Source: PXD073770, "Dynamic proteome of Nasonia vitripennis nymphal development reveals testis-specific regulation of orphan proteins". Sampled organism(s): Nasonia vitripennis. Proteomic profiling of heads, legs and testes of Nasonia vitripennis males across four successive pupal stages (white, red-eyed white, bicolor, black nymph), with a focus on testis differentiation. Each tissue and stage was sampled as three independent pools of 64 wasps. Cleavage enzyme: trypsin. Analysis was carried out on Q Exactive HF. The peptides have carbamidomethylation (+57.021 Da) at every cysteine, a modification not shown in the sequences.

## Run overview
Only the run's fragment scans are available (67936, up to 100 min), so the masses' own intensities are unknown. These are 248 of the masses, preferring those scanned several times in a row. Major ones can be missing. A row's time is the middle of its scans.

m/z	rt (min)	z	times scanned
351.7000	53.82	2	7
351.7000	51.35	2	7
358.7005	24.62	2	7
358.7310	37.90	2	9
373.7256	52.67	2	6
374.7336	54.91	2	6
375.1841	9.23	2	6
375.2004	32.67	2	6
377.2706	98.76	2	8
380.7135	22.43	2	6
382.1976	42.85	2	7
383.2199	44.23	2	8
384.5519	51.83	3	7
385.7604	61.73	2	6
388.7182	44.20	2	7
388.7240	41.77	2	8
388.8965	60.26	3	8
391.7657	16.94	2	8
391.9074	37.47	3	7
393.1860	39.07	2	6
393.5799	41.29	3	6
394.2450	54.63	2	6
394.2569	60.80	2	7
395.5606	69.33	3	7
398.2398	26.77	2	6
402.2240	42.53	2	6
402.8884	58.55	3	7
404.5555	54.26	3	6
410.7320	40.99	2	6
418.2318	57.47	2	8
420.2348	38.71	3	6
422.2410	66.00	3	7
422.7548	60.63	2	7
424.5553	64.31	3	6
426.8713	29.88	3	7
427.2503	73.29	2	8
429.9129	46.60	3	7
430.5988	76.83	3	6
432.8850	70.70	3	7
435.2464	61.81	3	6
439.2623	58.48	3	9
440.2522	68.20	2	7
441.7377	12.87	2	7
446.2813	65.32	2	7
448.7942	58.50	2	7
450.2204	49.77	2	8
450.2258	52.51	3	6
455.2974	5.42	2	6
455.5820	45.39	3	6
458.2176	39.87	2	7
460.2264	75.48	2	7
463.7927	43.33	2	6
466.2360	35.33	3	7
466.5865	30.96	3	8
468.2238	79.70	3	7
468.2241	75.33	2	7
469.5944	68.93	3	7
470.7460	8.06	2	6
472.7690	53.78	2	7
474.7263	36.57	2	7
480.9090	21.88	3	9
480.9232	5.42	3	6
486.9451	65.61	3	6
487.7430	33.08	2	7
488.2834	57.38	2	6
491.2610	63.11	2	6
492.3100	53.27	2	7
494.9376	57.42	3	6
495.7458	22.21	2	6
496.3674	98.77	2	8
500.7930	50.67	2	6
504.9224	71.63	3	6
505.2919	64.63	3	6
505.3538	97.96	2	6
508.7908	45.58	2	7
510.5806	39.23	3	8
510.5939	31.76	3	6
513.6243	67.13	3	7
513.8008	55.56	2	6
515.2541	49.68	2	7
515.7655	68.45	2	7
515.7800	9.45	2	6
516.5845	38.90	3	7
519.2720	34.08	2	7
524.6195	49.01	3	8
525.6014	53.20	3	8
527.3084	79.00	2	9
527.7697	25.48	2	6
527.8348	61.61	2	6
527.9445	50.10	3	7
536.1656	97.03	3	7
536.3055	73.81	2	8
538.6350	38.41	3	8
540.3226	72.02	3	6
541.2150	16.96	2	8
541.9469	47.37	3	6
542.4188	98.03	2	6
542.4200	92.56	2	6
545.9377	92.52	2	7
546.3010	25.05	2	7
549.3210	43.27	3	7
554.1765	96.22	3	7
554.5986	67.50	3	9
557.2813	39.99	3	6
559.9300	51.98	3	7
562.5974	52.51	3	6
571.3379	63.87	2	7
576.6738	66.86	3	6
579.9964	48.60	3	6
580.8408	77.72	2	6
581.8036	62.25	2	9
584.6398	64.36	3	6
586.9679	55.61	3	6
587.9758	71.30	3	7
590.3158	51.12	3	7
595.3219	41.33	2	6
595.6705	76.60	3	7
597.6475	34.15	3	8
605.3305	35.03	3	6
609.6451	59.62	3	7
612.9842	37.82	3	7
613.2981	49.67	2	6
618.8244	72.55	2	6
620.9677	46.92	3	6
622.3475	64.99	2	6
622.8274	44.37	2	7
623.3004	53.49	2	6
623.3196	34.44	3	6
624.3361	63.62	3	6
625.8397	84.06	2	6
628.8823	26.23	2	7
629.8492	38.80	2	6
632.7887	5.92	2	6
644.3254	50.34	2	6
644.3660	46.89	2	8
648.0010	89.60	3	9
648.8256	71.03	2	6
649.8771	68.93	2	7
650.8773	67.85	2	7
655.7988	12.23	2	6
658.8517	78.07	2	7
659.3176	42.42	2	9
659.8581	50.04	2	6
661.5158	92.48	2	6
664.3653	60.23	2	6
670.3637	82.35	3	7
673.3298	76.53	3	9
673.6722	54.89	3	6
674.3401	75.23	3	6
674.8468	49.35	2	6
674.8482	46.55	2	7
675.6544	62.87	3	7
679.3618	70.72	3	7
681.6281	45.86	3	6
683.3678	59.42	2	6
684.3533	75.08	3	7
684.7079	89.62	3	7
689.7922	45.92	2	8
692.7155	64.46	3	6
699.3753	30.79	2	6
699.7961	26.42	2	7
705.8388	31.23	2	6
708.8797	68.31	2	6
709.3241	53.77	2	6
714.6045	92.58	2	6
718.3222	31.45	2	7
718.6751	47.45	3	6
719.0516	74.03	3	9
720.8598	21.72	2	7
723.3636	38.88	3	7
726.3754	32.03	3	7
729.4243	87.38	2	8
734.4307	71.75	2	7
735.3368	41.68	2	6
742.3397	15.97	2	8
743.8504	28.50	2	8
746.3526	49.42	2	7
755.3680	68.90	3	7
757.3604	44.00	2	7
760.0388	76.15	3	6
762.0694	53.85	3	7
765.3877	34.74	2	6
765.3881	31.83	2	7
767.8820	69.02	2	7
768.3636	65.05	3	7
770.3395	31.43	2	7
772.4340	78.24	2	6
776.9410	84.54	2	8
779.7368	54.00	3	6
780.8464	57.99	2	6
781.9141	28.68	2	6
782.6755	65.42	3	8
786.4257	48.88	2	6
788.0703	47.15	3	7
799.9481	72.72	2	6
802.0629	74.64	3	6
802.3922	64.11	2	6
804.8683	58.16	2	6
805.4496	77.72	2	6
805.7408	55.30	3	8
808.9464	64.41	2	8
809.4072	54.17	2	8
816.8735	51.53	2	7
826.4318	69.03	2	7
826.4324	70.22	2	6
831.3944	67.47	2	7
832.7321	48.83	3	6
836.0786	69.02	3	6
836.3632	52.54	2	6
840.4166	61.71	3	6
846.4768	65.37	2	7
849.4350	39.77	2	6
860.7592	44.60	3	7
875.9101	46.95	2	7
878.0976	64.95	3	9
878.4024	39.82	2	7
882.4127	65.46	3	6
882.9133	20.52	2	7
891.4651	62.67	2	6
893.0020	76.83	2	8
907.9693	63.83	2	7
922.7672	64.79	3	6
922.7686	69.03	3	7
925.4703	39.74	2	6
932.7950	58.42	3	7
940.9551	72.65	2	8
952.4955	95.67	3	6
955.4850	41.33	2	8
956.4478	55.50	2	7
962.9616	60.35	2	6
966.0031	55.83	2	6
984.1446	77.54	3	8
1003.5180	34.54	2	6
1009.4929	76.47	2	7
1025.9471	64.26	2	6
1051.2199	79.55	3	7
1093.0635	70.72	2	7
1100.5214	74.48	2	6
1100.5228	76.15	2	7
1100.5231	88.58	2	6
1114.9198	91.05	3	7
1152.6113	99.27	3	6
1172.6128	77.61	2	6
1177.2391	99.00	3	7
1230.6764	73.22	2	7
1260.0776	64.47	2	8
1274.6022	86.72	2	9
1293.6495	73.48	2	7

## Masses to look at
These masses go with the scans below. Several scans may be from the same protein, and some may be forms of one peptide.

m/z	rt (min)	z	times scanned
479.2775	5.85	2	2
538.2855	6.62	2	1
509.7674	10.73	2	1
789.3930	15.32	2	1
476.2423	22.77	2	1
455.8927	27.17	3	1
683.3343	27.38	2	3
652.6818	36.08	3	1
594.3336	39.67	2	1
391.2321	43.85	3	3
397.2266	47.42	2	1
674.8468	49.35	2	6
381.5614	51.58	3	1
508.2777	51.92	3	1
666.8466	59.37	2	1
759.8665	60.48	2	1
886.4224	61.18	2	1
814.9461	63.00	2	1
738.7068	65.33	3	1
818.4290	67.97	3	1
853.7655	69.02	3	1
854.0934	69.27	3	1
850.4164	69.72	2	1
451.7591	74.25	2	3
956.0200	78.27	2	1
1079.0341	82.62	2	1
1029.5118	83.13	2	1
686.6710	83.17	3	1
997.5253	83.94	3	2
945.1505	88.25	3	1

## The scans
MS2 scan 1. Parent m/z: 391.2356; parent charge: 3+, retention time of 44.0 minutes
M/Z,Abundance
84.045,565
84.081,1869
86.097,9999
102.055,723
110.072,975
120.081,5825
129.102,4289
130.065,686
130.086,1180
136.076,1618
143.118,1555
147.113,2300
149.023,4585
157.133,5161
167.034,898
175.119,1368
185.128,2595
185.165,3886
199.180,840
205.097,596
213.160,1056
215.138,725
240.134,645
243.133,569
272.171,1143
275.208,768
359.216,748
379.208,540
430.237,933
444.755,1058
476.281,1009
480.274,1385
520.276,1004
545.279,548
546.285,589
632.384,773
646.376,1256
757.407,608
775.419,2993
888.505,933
Likeliest peptide: VLALEEELKK
ID confidence: confident
Source protein: JNK-interacting protein 3 (A0A7M7IVU7)
Identified fragments: 84.045 = Imm-E-H2O | 84.081 = Imm-K-NH3 | 86.097 = Imm-L/I | 102.055 = Imm-E | 129.102 = y1-H2O+ | 130.086 = y1-NH3+ | 147.113 = y1+ | 185.165 = a2+ | 213.160 = b2+ | 275.208 = y2+ | 379.208 = y6-H2O++ | 444.755 = y7++ | 480.274 = y8++ | 646.376 = y5+ | 757.407 = y6-H2O+ | 775.419 = y6+ | 888.505 = y7+

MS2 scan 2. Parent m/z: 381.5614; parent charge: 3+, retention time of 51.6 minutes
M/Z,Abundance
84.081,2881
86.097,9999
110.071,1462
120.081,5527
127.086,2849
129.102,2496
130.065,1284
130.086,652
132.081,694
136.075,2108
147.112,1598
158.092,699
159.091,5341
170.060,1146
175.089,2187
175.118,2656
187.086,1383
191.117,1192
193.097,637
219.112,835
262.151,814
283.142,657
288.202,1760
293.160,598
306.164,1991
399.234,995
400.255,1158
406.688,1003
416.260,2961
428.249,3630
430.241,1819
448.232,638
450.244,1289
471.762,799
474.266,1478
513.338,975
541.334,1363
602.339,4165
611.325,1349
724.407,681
Likeliest peptide: KGEIIWQLR
ID confidence: confident
Source protein: ER membrane protein complex subunit 1 (A0A7M7Q2Z8)
Identified fragments: 84.081 = Imm-K-NH3 | 86.097 = Imm-L/I | 158.092 = y1-NH3+ | 159.091 = Imm-W | 175.118 = y1+ | 288.202 = y2+ | 293.160 = y4-NH3++ | 399.234 = y3-NH3+ | 400.255 = a4+ | 416.260 = y3+ | 428.249 = b4+ | 513.338 = a5+ | 541.334 = b5+ | 602.339 = y4+

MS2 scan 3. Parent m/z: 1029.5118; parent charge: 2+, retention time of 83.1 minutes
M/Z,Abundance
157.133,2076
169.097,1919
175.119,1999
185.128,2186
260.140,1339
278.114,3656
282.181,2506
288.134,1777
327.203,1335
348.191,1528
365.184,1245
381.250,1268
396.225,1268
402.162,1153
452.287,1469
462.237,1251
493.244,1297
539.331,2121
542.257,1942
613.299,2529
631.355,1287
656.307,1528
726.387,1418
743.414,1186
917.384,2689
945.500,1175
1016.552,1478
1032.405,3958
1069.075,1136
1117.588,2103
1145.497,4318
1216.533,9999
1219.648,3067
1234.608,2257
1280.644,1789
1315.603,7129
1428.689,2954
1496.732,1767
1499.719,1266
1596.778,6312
Likeliest peptide: ALYNPALVAIDCTYQSMK
ID confidence: probable
Source protein: ER membrane protein complex subunit 1 (A0A7M7Q2Z8)
Identified fragments: 157.133 = a2+ | 169.097 = int(PA) | 185.128 = b2+ | 278.114 = int(YN) | 282.181 = int(PAL) | 348.191 = b3+ | 365.184 = y3+ | 381.250 = int(PALV) | 396.225 = int(NPAL) | 452.287 = int(PALVA) | 462.237 = b4+ | 493.244 = y4+ | 542.257 = b5-NH3+ | 613.299 = b6-NH3+ | 656.307 = y5+ | 726.387 = b7-NH3+ | 743.414 = b7+ | 917.384 = y7+ | 1032.405 = y8+ | 1145.497 = y9+ | 1216.533 = y10+ | 1315.603 = y11+ | 1428.689 = y12+ | 1499.719 = y13+ | 1596.778 = y14+

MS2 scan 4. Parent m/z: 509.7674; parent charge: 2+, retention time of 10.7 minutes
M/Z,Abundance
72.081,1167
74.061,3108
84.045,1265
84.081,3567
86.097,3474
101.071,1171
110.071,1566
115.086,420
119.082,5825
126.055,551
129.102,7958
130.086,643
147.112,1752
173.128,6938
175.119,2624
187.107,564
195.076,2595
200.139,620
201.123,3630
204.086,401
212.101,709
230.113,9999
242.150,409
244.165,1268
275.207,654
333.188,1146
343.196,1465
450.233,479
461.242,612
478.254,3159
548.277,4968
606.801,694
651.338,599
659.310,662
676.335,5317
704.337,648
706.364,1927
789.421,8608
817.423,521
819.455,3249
Likeliest peptide: TQLQSQSAR
ID confidence: confident
Source protein: Uncharacterized protein (A0A7M7IUH8)
Identified fragments: 74.061 = a1+ | 84.045 = Imm-Q-NH3 | 86.097 = Imm-L/I | 101.071 = Imm-Q | 175.119 = y1+ | 212.101 = b2-H2O+ | 230.113 = b2+ | 242.150 = int(QL) | 333.188 = y3+ | 343.196 = b3+ | 450.233 = y8-H2O++ | 461.242 = y4+ | 548.277 = y5+ | 659.310 = y6-NH3+ | 676.335 = y6+ | 789.421 = y7+

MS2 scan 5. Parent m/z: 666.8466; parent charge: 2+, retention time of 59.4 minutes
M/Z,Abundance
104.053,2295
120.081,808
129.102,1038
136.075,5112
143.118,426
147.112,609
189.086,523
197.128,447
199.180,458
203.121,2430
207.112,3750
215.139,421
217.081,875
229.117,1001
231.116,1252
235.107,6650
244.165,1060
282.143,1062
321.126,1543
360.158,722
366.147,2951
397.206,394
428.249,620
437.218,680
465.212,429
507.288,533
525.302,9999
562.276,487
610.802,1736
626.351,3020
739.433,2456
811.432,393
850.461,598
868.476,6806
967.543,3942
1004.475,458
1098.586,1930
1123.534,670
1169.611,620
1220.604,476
Likeliest peptide: YAMVELTPPSPK
ID confidence: confident
Source protein: ATP synthase subunit g (100121208, A0A7M6UFT7)
Identified fragments: 104.053 = Imm-M | 129.102 = y1-H2O+ | 136.075 = Imm-Y | 147.112 = y1+ | 197.128 = int(LT-H2O) | 203.121 = int(MV-CO) | 207.112 = a2+ | 215.139 = int(LT) | 229.117 = int(VE) | 231.116 = int(MV) | 235.107 = b2+ | 244.165 = y2+ | 282.143 = int(PPS) | 360.158 = int(MVE) | 366.147 = b3+ | 428.249 = y4+ | 437.218 = a4+ | 465.212 = b4+ | 507.288 = y5-H2O+ | 525.302 = y5+ | 626.351 = y6+ | 739.433 = y7+ | 850.461 = y8-H2O+ | 868.476 = y8+ | 967.543 = y9+ | 1098.586 = y10+ | 1169.611 = y11+

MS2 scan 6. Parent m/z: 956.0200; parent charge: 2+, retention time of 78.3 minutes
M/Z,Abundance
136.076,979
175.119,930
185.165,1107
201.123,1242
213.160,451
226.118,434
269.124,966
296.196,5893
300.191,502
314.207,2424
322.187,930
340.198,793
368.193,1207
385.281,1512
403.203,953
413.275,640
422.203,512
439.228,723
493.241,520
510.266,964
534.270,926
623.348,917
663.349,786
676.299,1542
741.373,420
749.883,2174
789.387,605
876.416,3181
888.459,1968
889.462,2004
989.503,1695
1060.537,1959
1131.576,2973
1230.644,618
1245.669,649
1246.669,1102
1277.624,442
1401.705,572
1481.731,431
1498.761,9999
Likeliest peptide: ISLVPGNVAAISISADNNR
ID confidence: confident
Source protein: ER membrane protein complex subunit 1 (A0A7M7Q2Z8)
Identified fragments: 175.119 = y1+ | 185.165 = int(LV-CO) | 201.123 = b2+ | 213.160 = int(LV) | 269.124 = int(PGN) | 296.196 = b3-H2O+ | 300.191 = int(SLV) | 314.207 = b3+ | 368.193 = int(VPGN) | 385.281 = a4+ | 403.203 = y3+ | 413.275 = b4+ | 439.228 = int(PGNVA) | 510.266 = int(PGNVAA) | 676.299 = y6+ | 741.373 = y15-NH3++ | 749.883 = y15++ | 789.387 = y7+ | 876.416 = y8+ | 989.503 = y9+ | 1060.537 = y10+ | 1131.576 = y11+ | 1230.644 = y12+ | 1401.705 = y14+ | 1481.731 = y15-NH3+ | 1498.761 = y15+

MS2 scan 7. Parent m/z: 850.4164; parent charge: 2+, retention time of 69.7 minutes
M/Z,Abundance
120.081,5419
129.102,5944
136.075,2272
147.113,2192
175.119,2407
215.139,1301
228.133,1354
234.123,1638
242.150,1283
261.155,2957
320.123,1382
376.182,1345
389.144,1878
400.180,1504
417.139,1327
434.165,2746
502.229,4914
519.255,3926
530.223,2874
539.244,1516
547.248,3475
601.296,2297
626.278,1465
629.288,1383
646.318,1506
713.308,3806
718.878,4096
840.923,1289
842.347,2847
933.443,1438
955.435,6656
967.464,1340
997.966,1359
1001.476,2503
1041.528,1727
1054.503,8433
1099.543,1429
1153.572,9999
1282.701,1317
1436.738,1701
Likeliest peptide: FGDNIVVLESSYDNK
ID confidence: confident
Source protein: ER membrane protein complex subunit 1 (A0A7M7Q2Z8)
Identified fragments: 120.081 = Imm-F | 129.102 = y1-H2O+ | 136.075 = Imm-Y | 147.113 = y1+ | 228.133 = int(NI) | 261.155 = y2+ | 320.123 = b3+ | 376.182 = y3+ | 400.180 = int(GDNI) | 417.139 = b4-NH3+ | 434.165 = b4+ | 519.255 = a5+ | 530.223 = b5-NH3+ | 539.244 = y4+ | 547.248 = b5+ | 626.278 = y5+ | 629.288 = b6-NH3+ | 646.318 = b6+ | 713.308 = y6+ | 842.347 = y7+ | 955.435 = y8+ | 1054.503 = y9+ | 1153.572 = y10+

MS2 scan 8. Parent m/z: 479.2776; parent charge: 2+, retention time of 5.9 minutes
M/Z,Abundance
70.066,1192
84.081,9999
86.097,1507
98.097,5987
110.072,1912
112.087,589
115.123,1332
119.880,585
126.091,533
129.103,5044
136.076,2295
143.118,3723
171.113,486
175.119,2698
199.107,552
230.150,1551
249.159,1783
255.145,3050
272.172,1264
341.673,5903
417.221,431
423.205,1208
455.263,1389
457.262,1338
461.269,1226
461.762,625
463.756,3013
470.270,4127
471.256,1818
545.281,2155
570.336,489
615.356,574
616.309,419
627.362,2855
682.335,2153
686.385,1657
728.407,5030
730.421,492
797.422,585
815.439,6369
Likeliest peptide: none found

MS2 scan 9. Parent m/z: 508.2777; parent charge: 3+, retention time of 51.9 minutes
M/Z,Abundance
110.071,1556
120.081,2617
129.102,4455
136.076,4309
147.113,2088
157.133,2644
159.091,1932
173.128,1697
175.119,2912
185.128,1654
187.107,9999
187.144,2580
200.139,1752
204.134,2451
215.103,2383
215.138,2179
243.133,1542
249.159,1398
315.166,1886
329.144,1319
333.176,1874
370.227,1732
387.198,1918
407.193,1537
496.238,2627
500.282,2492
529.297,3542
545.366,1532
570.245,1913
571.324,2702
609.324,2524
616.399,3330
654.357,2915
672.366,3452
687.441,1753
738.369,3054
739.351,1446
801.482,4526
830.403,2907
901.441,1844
Likeliest peptide: RTEIATLELYEGK
ID confidence: confident
Source protein: ER membrane protein complex subunit 1 (A0A7M7Q2Z8)
Identified fragments: 129.102 = y1-H2O+ | 136.076 = Imm-Y | 147.113 = y1+ | 157.133 = int(IA-CO) | 185.128 = int(IA) | 187.107 = y2-NH3+ | 187.144 = int(TL-CO) | 204.134 = y2+ | 215.138 = int(TL) | 243.133 = int(EI) | 315.166 = y3-H2O+ | 333.176 = y3+ | 387.198 = b3+ | 496.238 = y4+ | 500.282 = b4+ | 571.324 = b5+ | 609.324 = y5+ | 654.357 = b6-H2O+ | 672.366 = b6+ | 738.369 = y6+

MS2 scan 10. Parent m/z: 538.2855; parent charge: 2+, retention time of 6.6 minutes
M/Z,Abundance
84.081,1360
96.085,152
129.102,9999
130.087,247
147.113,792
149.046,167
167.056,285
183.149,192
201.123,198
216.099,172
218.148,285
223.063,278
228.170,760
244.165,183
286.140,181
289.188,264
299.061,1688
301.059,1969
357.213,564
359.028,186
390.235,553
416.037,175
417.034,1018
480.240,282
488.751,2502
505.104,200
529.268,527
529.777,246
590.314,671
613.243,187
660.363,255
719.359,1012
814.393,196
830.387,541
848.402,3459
Likeliest peptide: VKEEAETAAK
ID confidence: confident
Source protein: JNK-interacting protein 3 (A0A7M7IVU7)
Identified fragments: 84.081 = Imm-K-NH3 | 129.102 = y1-H2O+ | 130.087 = y1-NH3+ | 147.113 = y1+ | 201.123 = y2-NH3+ | 218.148 = y2+ | 228.170 = b2+ | 289.188 = y3+ | 357.213 = b3+ | 390.235 = y4+ | 480.240 = y9-NH3++ | 488.751 = y9++ | 529.777 = parent-NH3++ | 590.314 = y6+ | 719.359 = y7+ | 830.387 = y8-H2O+ | 848.402 = y8+

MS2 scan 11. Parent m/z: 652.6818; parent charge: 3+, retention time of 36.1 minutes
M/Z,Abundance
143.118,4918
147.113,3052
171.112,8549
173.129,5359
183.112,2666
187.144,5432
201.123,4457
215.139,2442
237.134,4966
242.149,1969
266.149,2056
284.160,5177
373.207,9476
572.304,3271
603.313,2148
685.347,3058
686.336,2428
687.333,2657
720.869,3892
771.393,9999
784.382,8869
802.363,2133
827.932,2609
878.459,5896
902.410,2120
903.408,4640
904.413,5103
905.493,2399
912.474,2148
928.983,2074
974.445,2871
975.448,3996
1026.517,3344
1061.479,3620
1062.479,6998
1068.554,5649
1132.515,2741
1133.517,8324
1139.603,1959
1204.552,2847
Likeliest peptide: VTTITATELNKPDAQPEK
ID confidence: confident
Source protein: ER membrane protein complex subunit 1 (A0A7M7Q2Z8)
Identified fragments: 147.113 = y1+ | 173.129 = a2+ | 183.112 = b2-H2O+ | 187.144 = int(TI-CO) | 201.123 = b2+ | 215.139 = int(TI) | 284.160 = b3-H2O+ | 373.207 = y3+ | 572.304 = y5+ | 685.347 = y12++ | 687.333 = y6+ | 720.869 = y13++ | 771.393 = y14++ | 784.382 = y7+ | 827.932 = y15++ | 878.459 = y16++ | 912.474 = y8+ | 928.983 = y17++ | 1026.517 = y9+ | 1139.603 = y10+

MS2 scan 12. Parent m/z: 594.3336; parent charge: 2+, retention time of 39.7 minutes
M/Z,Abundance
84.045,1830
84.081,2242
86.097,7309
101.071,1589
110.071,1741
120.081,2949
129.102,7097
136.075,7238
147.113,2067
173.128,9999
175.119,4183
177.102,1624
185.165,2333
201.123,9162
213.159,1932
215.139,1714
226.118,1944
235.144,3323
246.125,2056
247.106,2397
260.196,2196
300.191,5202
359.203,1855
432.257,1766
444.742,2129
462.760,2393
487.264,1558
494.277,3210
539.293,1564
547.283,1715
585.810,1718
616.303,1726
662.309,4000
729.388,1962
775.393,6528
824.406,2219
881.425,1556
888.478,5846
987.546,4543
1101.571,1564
Likeliest peptide: SIVLLDDKER
ID confidence: confident
Source protein: ER membrane protein complex subunit 1 (A0A7M7Q2Z8)
Identified fragments: 84.045 = Imm-E-H2O | 84.081 = Imm-K-NH3 | 86.097 = Imm-L/I | 173.128 = a2+ | 175.119 = y1+ | 185.165 = int(IV-CO) | 201.123 = b2+ | 213.159 = int(IV) | 300.191 = b3+ | 432.257 = y3+ | 444.742 = y7++ | 494.277 = y8++ | 547.283 = y4+ | 662.309 = y5+ | 775.393 = y6+ | 888.478 = y7+ | 987.546 = y8+

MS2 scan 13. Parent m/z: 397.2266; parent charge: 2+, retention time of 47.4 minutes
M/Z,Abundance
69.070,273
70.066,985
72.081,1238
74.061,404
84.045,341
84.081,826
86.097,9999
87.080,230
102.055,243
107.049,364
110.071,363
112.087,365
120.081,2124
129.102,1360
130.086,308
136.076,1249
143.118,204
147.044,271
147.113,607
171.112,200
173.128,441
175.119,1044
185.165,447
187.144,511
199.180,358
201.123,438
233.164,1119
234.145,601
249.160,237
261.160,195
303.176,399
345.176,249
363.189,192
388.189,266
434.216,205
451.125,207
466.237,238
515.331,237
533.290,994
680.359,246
Likeliest peptide: IFGIESK
ID confidence: confident
Source protein: ER membrane protein complex subunit 1 (A0A7M7Q2Z8)
Identified fragments: 84.045 = Imm-E-H2O | 84.081 = Imm-K-NH3 | 86.097 = Imm-L/I | 102.055 = Imm-E | 120.081 = Imm-F | 129.102 = y1-H2O+ | 130.086 = y1-NH3+ | 143.118 = int(GI-CO) | 147.113 = y1+ | 171.112 = int(GI) | 233.164 = a2+ | 234.145 = y2+ | 261.160 = b2+ | 345.176 = y3-H2O+ | 363.189 = y3+ | 533.290 = y5+ | 680.359 = y6+

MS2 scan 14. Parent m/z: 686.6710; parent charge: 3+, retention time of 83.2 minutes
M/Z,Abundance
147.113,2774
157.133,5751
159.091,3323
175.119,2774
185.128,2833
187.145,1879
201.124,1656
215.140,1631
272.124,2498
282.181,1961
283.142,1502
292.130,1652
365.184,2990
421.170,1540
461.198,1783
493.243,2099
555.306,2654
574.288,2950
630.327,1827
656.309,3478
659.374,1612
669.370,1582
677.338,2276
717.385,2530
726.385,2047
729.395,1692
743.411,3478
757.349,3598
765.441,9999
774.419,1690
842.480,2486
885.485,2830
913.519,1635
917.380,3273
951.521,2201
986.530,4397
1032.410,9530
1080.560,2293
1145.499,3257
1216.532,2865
The same neutral mass as scan 3, in a different charge state and at about the same time. Shared peaks include scan 3's b7+, y3+, y4+, y5+, y7+, y8+, y9+ and y10+.
Likeliest peptide: ALYNPALVAIDCTYQSMK
ID confidence: confident
Source protein: ER membrane protein complex subunit 1 (A0A7M7Q2Z8)
Identified fragments: 147.113 = y1+ | 157.133 = a2+ | 185.128 = b2+ | 282.181 = int(PAL) | 283.142 = int(NPA) | 292.130 = int(YQ) | 365.184 = y3+ | 493.243 = y4+ | 630.327 = b6+ | 656.309 = y5+ | 726.385 = b7-NH3+ | 743.411 = b7+ | 757.349 = y6+ | 842.480 = b8+ | 913.519 = b9+ | 917.380 = y7+ | 1032.410 = y8+ | 1145.499 = y9+ | 1216.532 = y10+

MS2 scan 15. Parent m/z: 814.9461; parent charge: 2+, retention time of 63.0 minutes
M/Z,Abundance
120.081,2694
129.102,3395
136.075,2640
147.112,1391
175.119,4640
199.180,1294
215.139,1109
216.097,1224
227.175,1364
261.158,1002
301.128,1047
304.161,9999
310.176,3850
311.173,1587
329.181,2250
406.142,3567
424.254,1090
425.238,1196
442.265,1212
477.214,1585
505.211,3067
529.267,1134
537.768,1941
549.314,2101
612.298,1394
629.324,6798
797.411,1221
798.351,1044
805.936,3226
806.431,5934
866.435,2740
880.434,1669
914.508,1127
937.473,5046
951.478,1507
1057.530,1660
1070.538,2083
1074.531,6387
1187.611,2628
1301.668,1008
Likeliest peptide: QSLLLHATTDNFLR
ID confidence: probable
Source protein: ER membrane protein complex subunit 1 (A0A7M7Q2Z8)
Identified fragments: 120.081 = Imm-F | 175.119 = y1+ | 199.180 = int(LL-CO) | 216.097 = b2+ | 227.175 = int(LL) | 261.158 = int(FL) | 311.173 = b3-H2O+ | 329.181 = b3+ | 424.254 = b4-H2O+ | 425.238 = b4-NH3+ | 442.265 = b4+ | 537.768 = y9++ | 549.314 = y4+ | 805.936 = parent-H2O++ | 806.431 = parent-NH3++ | 866.435 = y7+ | 937.473 = y8+ | 1074.531 = y9+ | 1187.611 = y10+

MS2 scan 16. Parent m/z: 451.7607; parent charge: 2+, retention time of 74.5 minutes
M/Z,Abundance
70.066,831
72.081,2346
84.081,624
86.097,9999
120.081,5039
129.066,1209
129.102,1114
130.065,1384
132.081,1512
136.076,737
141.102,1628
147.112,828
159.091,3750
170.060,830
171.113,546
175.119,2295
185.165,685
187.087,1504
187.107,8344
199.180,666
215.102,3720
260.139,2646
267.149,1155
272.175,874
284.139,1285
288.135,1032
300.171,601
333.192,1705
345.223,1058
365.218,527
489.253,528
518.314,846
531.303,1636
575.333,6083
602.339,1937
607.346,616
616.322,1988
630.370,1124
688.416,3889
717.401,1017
Likeliest peptide: DVIGMLVR
ID confidence: confident
Source protein: ER membrane protein complex subunit 1 (A0A7M7Q2Z8)
Identified fragments: 72.081 = Imm-V | 86.097 = Imm-L/I | 171.113 = int(IG) | 175.119 = y1+ | 187.107 = a2+ | 215.102 = b2+ | 518.314 = y4+ | 575.333 = y5+ | 688.416 = y6+

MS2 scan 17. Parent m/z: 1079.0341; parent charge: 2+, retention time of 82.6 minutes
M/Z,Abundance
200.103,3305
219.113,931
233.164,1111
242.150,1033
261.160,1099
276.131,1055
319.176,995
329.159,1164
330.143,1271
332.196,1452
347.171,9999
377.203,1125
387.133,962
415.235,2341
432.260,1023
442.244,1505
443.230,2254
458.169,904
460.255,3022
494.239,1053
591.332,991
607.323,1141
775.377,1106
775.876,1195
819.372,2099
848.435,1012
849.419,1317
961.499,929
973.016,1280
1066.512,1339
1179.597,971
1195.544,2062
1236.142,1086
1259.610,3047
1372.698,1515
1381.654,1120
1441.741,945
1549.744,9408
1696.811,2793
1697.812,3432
Likeliest peptide: QAFIFPASVESMQETITEK isolated at M+1
ID confidence: confident
Source protein: ER membrane protein complex subunit 1 (A0A7M7Q2Z8)
Identified fragments: 200.103 = b2+ | 219.113 = int(AF) | 233.164 = int(FI-CO) | 261.160 = int(FI) | 319.176 = a3+ | 329.159 = b3-H2O+ | 330.143 = b3-NH3+ | 332.196 = int(AFI) | 347.171 = b3+ | 377.203 = y3+ | 432.260 = a4+ | 442.244 = b4-H2O+ | 443.230 = b4-NH3+ | 460.255 = b4+ | 591.332 = y5+ | 607.323 = b5+ | 775.377 = y14++ | 775.876 = y14++ M+1 | 848.435 = y7+ | 1066.512 = y9+ | 1195.544 = y10+ | 1381.654 = y12+ | 1549.744 = y14+ | 1696.811 = y15+ | 1697.812 = y15+ M+1

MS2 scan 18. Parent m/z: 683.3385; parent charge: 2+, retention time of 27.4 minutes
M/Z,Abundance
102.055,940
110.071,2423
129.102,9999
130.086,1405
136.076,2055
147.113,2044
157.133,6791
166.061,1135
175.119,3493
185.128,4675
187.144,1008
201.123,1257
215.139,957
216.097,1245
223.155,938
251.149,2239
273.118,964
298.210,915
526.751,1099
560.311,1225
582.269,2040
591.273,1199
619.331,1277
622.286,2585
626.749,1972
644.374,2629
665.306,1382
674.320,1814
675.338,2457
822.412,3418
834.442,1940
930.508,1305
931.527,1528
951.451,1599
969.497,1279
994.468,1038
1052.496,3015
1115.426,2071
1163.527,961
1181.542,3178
Likeliest peptide: AIETEFDQKER
ID confidence: confident
Source protein: ER membrane protein complex subunit 1 (A0A7M7Q2Z8)
Identified fragments: 102.055 = Imm-E | 157.133 = a2+ | 175.119 = y1+ | 185.128 = b2+ | 526.751 = y8++ | 560.311 = y4+ | 582.269 = y9-H2O++ | 591.273 = y9++ | 674.320 = parent-H2O++ | 675.338 = y5+ | 822.412 = y6+ | 951.451 = y7+ | 1052.496 = y8+ | 1163.527 = y9-H2O+ | 1181.542 = y9+

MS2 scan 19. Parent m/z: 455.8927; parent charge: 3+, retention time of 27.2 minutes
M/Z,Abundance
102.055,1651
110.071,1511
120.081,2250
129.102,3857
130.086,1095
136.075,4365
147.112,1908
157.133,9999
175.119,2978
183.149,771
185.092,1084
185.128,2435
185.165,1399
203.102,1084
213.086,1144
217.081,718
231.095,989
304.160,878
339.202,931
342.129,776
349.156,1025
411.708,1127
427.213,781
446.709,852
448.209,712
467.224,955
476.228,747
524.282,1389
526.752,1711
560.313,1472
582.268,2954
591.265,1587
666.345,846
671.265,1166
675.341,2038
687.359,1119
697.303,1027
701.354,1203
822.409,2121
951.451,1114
The same neutral mass as scan 18, in a different charge state and at about the same time. Shared peaks include that scan's b2+, y1+, y4+, y5+, y6+, y7+ and y8++.
Likeliest peptide: AIETEFDQKER
ID confidence: confident
Source protein: ER membrane protein complex subunit 1 (A0A7M7Q2Z8)
Identified fragments: 102.055 = Imm-E | 120.081 = Imm-F | 157.133 = a2+ | 175.119 = y1+ | 185.128 = b2+ | 203.102 = int(ET-CO) | 213.086 = int(ET-H2O) | 231.095 = int(ET) | 304.160 = y2+ | 411.708 = y6++ | 467.224 = y7-H2O++ | 476.228 = y7++ | 526.752 = y8++ | 560.313 = y4+ | 582.268 = y9-H2O++ | 675.341 = y5+ | 822.409 = y6+ | 951.451 = y7+

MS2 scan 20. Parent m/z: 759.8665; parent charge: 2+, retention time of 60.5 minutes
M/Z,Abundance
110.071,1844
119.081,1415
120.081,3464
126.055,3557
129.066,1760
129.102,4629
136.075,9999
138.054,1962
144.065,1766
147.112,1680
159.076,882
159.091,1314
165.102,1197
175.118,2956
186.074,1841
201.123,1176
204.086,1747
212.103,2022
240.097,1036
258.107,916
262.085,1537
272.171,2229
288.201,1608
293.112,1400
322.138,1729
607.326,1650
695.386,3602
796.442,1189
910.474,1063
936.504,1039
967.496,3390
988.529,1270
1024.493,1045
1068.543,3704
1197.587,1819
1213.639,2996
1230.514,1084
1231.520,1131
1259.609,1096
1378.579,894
Likeliest peptide: TGYETGNTPFYLR
ID confidence: confident
Source protein: Large ribosomal subunit protein uL15m (100122526, A0A7M7G6G9)
Identified fragments: 120.081 = Imm-F | 136.075 = Imm-Y | 159.076 = b2+ | 175.118 = y1+ | 288.201 = y2+ | 293.112 = int(YE) | 322.138 = b3+ | 695.386 = y5+ | 910.474 = y7+ | 967.496 = y8+ | 1068.543 = y9+ | 1197.587 = y10+ | 1231.520 = b11+

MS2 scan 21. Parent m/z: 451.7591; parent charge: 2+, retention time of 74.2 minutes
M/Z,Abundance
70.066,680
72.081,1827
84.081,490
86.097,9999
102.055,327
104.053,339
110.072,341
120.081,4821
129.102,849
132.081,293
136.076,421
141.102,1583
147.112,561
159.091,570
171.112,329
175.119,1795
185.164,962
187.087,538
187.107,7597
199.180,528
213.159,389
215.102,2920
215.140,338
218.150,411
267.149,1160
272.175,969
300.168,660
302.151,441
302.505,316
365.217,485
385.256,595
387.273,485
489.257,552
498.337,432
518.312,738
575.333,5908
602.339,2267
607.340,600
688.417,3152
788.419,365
The same precursor as scan 16 and at about the same time. Shared peaks include that scan's b2+, y1+, y4+, y5+ and y6+.
Likeliest peptide: DVIGMLVR
ID confidence: confident
Source protein: ER membrane protein complex subunit 1 (A0A7M7Q2Z8)
Identified fragments: 72.081 = Imm-V | 86.097 = Imm-L/I | 104.053 = Imm-M | 171.112 = int(IG) | 175.119 = y1+ | 185.164 = int(VI-CO) | 187.107 = a2+ | 213.159 = int(VI) | 215.102 = b2+ | 302.151 = int(IGM) | 387.273 = y3+ | 518.312 = y4+ | 575.333 = y5+ | 688.417 = y6+

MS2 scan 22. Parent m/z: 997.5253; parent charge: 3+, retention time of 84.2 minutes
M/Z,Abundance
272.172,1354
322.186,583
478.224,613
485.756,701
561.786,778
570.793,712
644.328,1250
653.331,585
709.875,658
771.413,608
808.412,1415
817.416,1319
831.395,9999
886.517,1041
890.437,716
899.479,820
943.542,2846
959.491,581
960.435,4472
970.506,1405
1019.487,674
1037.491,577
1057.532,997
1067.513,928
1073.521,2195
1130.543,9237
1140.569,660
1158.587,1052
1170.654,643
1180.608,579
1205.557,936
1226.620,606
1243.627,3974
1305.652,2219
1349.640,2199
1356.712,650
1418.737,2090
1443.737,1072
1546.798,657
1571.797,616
Likeliest peptide: RLTSQANQASTFIQSLLGLEPQQSSER isolated at M+1
ID confidence: confident
Source protein: ER membrane protein complex subunit 1 (A0A7M7Q2Z8)
Identified fragments: 478.224 = y4+ | 485.756 = b9++ | 570.793 = b11-H2O++ | 644.328 = b12-H2O++ | 653.331 = b12++ | 709.875 = b13++ | 771.413 = b7+ | 808.412 = b15-H2O++ | 817.416 = b15++ | 831.395 = y7+ | 960.435 = y8+ | 970.506 = b9+ | 1057.532 = b10+ | 1073.521 = y9+ | 1130.543 = y10+ | 1140.569 = b11-H2O+ | 1158.587 = b11+ | 1243.627 = y11+ | 1305.652 = b12+ | 1356.712 = y12+ | 1418.737 = b13+ | 1443.737 = y13+ | 1546.798 = b14+ | 1571.797 = y14+

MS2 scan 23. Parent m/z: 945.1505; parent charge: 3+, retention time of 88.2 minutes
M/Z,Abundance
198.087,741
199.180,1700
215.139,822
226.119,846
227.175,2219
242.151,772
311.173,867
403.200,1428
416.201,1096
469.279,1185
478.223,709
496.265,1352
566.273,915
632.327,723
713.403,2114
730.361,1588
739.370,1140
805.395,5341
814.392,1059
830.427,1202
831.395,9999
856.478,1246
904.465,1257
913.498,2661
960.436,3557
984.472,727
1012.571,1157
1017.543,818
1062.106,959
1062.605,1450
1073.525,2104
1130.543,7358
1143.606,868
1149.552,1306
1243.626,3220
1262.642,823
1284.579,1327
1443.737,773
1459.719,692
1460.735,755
Likeliest peptide: LTSQANQASTFIQSLLGLEPQQSSER
ID confidence: probable
Source protein: ER membrane protein complex subunit 1 (A0A7M7Q2Z8)
Identified fragments: 199.180 = int(LL-CO) | 215.139 = b2+ | 226.119 = int(PQ) | 227.175 = int(LL) | 242.151 = int(IQ) | 416.201 = y7++ | 478.223 = y4+ | 831.395 = y7+ | 960.436 = y8+ | 984.472 = b10-H2O+ | 1073.525 = y9+ | 1130.543 = y10+ | 1149.552 = b11+ | 1243.626 = y11+ | 1262.642 = b12+ | 1443.737 = y13+ | 1459.719 = b14-H2O+ | 1460.735 = b14-H2O+ M+1

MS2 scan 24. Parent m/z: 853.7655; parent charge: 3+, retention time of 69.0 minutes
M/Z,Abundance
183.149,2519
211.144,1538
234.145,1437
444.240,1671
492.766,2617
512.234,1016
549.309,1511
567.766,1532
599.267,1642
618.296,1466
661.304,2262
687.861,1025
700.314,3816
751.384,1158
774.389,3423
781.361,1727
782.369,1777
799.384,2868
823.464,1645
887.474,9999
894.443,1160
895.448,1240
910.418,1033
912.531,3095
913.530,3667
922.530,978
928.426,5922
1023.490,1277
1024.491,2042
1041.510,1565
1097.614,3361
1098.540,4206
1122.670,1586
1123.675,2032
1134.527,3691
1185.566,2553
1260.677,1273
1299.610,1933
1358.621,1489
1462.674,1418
Likeliest peptide: DGTLHHILPIYNSGIEVTSYDSK
ID confidence: confident
Source protein: ER membrane protein complex subunit 1 (A0A7M7Q2Z8)
Identified fragments: 183.149 = int(LP-CO) | 211.144 = int(LP) | 234.145 = y2+ | 444.240 = b8++ | 492.766 = b9++ | 512.234 = y4+ | 549.309 = b10++ | 599.267 = y5+ | 661.304 = b6+ | 687.861 = b12++ | 700.314 = y6+ | 774.389 = b7+ | 799.384 = y7+ | 887.474 = b8+ | 910.418 = y8-H2O+ | 928.426 = y8+ | 1023.490 = y9-H2O+ | 1024.491 = y9-NH3+ | 1041.510 = y9+ | 1097.614 = b10+ | 1098.540 = y10+ | 1185.566 = y11+ | 1260.677 = b11+ | 1299.610 = y12+ | 1462.674 = y13+

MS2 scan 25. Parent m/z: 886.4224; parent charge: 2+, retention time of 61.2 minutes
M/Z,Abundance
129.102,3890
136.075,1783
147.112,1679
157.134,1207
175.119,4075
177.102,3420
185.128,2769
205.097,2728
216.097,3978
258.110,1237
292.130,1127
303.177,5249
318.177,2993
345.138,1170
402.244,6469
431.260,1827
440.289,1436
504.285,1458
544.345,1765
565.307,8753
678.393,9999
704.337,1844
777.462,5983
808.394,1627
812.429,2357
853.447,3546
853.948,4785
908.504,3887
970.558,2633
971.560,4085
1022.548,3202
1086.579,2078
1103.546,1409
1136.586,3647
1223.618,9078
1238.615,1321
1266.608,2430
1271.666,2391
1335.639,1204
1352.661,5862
Likeliest peptide: GFSQESNNMVLYVQR
ID confidence: confident
Source protein: ER membrane protein complex subunit 1 (A0A7M7Q2Z8)
Identified fragments: 136.075 = Imm-Y | 175.119 = y1+ | 177.102 = a2+ | 205.097 = b2+ | 216.097 = int(SQ) | 258.110 = int(QE) | 292.130 = b3+ | 303.177 = y2+ | 345.138 = int(SQE) | 402.244 = y3+ | 565.307 = y4+ | 678.393 = y5+ | 777.462 = y6+ | 908.504 = y7+ | 1022.548 = y8+ | 1136.586 = y9+ | 1223.618 = y10+ | 1335.639 = y11-NH3+ | 1352.661 = y11+

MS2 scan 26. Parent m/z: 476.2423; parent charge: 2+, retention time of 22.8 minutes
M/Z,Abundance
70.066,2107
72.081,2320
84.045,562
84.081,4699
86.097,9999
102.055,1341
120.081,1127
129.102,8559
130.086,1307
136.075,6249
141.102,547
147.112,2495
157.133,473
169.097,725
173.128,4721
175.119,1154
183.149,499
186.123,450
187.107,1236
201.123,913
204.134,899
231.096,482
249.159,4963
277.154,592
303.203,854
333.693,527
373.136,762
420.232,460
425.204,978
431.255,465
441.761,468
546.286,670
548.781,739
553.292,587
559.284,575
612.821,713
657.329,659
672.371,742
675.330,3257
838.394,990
Likeliest peptide: LYEDQVGK
ID confidence: confident
Source protein: ER membrane protein complex subunit 1 (A0A7M7Q2Z8)
Identified fragments: 72.081 = Imm-V | 84.045 = Imm-E-H2O | 84.081 = Imm-K-NH3 | 86.097 = Imm-L/I | 102.055 = Imm-E | 129.102 = y1-H2O+ | 130.086 = y1-NH3+ | 136.075 = Imm-Y | 147.112 = y1+ | 186.123 = y2-H2O+ | 187.107 = y2-NH3+ | 204.134 = y2+ | 249.159 = a2+ | 277.154 = b2+ | 303.203 = y3+ | 373.136 = int(EDQ) | 546.286 = y5+ | 675.330 = y6+ | 838.394 = y7+

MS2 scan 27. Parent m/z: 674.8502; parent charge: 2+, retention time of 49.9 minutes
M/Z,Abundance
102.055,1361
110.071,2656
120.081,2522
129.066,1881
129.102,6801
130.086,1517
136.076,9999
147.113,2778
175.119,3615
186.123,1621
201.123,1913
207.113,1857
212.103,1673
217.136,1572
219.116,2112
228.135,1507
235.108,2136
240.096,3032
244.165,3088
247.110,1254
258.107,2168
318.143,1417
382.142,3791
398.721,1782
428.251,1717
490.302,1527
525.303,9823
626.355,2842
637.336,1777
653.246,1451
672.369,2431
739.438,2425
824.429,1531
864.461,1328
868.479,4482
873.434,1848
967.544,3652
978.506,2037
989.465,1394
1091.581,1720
Compared with scan 5, the neutral mass is about 16.01 Da heavier. The peaks in common include scan 5's y1+, y2+, y4+, y5+, y6+, y7+, y8+ and y9+.
Likeliest peptide: YAM[Oxidation]VELTPPSPK
ID confidence: probable
Source protein: ATP synthase subunit g (100121208, A0A7M6UFT7)
Identified fragments: 102.055 = Imm-E | 129.102 = y1-H2O+ | 130.086 = y1-NH3+ | 136.076 = Imm-Y | 147.113 = y1+ | 207.113 = a2+ | 219.116 = int(M[Oxidation]V-CO) | 235.108 = b2+ | 244.165 = y2+ | 247.110 = int(M[Oxidation]V) | 318.143 = b3-CH4SO+ | 382.142 = b3+ | 428.251 = y4+ | 525.303 = y5+ | 626.355 = y6+ | 739.438 = y7+ | 868.479 = y8+ | 967.544 = y9+

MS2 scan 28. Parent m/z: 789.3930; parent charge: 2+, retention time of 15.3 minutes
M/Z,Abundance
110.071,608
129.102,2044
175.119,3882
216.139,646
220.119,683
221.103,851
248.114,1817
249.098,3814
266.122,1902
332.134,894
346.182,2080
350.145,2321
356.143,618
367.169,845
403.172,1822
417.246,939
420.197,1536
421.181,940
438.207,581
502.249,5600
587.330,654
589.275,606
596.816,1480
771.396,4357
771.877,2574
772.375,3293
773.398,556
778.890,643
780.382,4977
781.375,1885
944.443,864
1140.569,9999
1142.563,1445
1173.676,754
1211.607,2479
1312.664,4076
Likeliest peptide: QHTAPVQQVQDNGR
ID confidence: confident
Source protein: Kinesin-like protein (A0A7M7Q2D2)
Identified fragments: 110.071 = Imm-H | 175.119 = y1+ | 248.114 = b2-H2O+ | 249.098 = b2-NH3+ | 266.122 = b2+ | 346.182 = y3+ | 350.145 = b3-NH3+ | 367.169 = b3+ | 420.197 = b4-H2O+ | 421.181 = b4-NH3+ | 438.207 = b4+ | 589.275 = y5+ | 780.382 = parent-H2O++ | 944.443 = y8+ | 1140.569 = y10+ | 1211.607 = y11+ | 1312.664 = y12+

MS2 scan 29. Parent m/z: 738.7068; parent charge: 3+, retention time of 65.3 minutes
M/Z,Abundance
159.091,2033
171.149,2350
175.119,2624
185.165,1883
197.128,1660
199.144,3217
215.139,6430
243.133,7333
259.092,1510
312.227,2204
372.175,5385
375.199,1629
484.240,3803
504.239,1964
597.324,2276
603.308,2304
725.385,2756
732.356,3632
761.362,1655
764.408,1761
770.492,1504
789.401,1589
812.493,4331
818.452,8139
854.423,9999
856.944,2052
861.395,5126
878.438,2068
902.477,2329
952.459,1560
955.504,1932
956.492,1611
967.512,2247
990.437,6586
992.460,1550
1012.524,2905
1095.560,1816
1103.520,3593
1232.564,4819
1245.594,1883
Likeliest peptide: unassigned
Several fragments fit a peptide of similar m/z: IEELEEEVEAER/2 at m/z 737.85, with 175.119 = y1+ | 243.133 = b2+ | 372.175 = b3+ | 375.199 = y3+ | 504.239 = y4+ | 603.308 = y5+ | 732.356 = y6+ | 861.395 = y7+ | 990.437 = y8+ | 1103.520 = y9+ | 1232.564 = y10+

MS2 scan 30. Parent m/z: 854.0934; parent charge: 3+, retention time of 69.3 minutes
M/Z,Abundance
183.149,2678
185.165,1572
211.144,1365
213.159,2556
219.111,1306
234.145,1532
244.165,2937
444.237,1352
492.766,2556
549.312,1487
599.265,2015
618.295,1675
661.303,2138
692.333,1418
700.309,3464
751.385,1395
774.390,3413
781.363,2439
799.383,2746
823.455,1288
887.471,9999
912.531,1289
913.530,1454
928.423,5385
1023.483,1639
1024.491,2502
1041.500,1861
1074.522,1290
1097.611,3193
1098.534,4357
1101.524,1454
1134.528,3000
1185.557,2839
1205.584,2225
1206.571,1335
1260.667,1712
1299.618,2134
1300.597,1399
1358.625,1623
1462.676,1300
Likeliest peptide: DGTLHHILPIYNSGIEVTSYDSK isolated at M+1
ID confidence: probable
Could also be: DGTLHHILPIYN[Deamidated]SGIEVTSYDSK [unlikely]
Either deamidation, or the instrument picked a heavier isotope.
Source protein: ER membrane protein complex subunit 1 (A0A7M7Q2Z8)
Identified fragments under the best match: 183.149 = int(LP-CO) | 211.144 = int(LP) | 234.145 = y2+ | 444.237 = b8++ | 492.766 = b9++ | 549.312 = b10++ | 599.265 = y5+ | 661.303 = b6+ | 700.309 = y6+ | 751.385 = b14-NH3++ | 774.390 = b7+ | 781.363 = y7-H2O+ | 799.383 = y7+ | 887.471 = b8+ | 928.423 = y8+ | 1023.483 = y9-H2O+ | 1024.491 = y9-NH3+ | 1041.500 = y9+ | 1097.611 = b10+ | 1098.534 = y10+ | 1185.557 = y11+ | 1260.667 = b11+ | 1299.618 = y12+ | 1462.676 = y13+

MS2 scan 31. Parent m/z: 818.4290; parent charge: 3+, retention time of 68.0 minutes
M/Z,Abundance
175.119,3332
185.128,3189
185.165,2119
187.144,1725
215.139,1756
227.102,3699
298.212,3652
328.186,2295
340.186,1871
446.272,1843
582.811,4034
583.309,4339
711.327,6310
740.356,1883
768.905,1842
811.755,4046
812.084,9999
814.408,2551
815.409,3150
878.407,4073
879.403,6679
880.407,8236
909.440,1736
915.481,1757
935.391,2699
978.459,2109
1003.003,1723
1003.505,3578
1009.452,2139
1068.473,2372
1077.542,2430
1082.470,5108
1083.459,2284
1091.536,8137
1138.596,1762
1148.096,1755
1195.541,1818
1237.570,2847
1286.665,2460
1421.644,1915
Likeliest peptide: none found

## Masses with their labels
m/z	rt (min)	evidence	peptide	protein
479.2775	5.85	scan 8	not assigned	-
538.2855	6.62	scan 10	VKEEAETAAK	JNK-interacting protein 3 (A0A7M7IVU7)
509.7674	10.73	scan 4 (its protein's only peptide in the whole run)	TQLQSQSAR	Uncharacterized protein (A0A7M7IUH8) (rests on one peptide)
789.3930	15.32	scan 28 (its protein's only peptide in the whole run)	QHTAPVQQVQDNGR	Kinesin-like protein (A0A7M7Q2D2) (rests on one peptide)
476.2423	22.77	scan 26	LYEDQVGK	ER membrane protein complex subunit 1 (A0A7M7Q2Z8)
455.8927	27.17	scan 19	AIETEFDQKER	ER membrane protein complex subunit 1 (A0A7M7Q2Z8)
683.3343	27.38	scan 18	AIETEFDQKER	ER membrane protein complex subunit 1 (A0A7M7Q2Z8)
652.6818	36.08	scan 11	VTTITATELNKPDAQPEK	ER membrane protein complex subunit 1 (A0A7M7Q2Z8)
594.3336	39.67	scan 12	SIVLLDDKER	ER membrane protein complex subunit 1 (A0A7M7Q2Z8)
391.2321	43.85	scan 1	VLALEEELKK	JNK-interacting protein 3 (A0A7M7IVU7)
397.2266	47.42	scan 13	IFGIESK	ER membrane protein complex subunit 1 (A0A7M7Q2Z8)
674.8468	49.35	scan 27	YAM[Oxidation]VELTPPSPK	ATP synthase subunit g (A0A7M6UFT7)
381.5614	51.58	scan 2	KGEIIWQLR	ER membrane protein complex subunit 1 (A0A7M7Q2Z8)
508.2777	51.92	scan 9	RTEIATLELYEGK	ER membrane protein complex subunit 1 (A0A7M7Q2Z8)
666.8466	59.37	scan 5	YAMVELTPPSPK	ATP synthase subunit g (A0A7M6UFT7)
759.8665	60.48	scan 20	TGYETGNTPFYLR	Large ribosomal subunit protein uL15m (A0A7M7G6G9)
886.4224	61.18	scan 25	GFSQESNNMVLYVQR	ER membrane protein complex subunit 1 (A0A7M7Q2Z8)
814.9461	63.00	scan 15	QSLLLHATTDNFLR	ER membrane protein complex subunit 1 (A0A7M7Q2Z8)
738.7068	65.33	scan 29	not assigned	-
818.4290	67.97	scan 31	not assigned	-
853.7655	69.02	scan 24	DGTLHHILPIYNSGIEVTSYDSK	ER membrane protein complex subunit 1 (A0A7M7Q2Z8)
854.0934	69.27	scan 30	DGTLHHILPIYNSGIEVTSYDSK isolated at M+1	ER membrane protein complex subunit 1 (A0A7M7Q2Z8)
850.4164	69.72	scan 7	FGDNIVVLESSYDNK	ER membrane protein complex subunit 1 (A0A7M7Q2Z8)
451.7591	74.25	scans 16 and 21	DVIGMLVR	ER membrane protein complex subunit 1 (A0A7M7Q2Z8)
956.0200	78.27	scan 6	ISLVPGNVAAISISADNNR	ER membrane protein complex subunit 1 (A0A7M7Q2Z8)
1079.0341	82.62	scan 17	QAFIFPASVESMQETITEK isolated at M+1	ER membrane protein complex subunit 1 (A0A7M7Q2Z8)
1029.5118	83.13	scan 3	ALYNPALVAIDCTYQSMK	ER membrane protein complex subunit 1 (A0A7M7Q2Z8)
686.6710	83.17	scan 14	ALYNPALVAIDCTYQSMK	ER membrane protein complex subunit 1 (A0A7M7Q2Z8)
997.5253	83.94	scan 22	RLTSQANQASTFIQSLLGLEPQQSSER isolated at M+1	ER membrane protein complex subunit 1 (A0A7M7Q2Z8)
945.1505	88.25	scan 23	LTSQANQASTFIQSLLGLEPQQSSER	ER membrane protein complex subunit 1 (A0A7M7Q2Z8)

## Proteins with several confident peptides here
- Scans 1 and 10: 2 peptides of JNK-interacting protein 3 (A0A7M7IVU7). These scans cover residues 441-460 of its 1238 residues.
- Scans 2, 3, 6, 7, 9, 11, 12, 13, 14, 15, 16, 17, 18, 19, 21, 22, 23, 24, 25, 26 and 30: 17 peptides of ER membrane protein complex subunit 1 (A0A7M7Q2Z8). These scans cover residues 41-48, 179-201, 270-288, 319-351, 359-376, 425-470, 493-508, 514-528, 576-599, 754-766 and 788-806 of its 943 residues.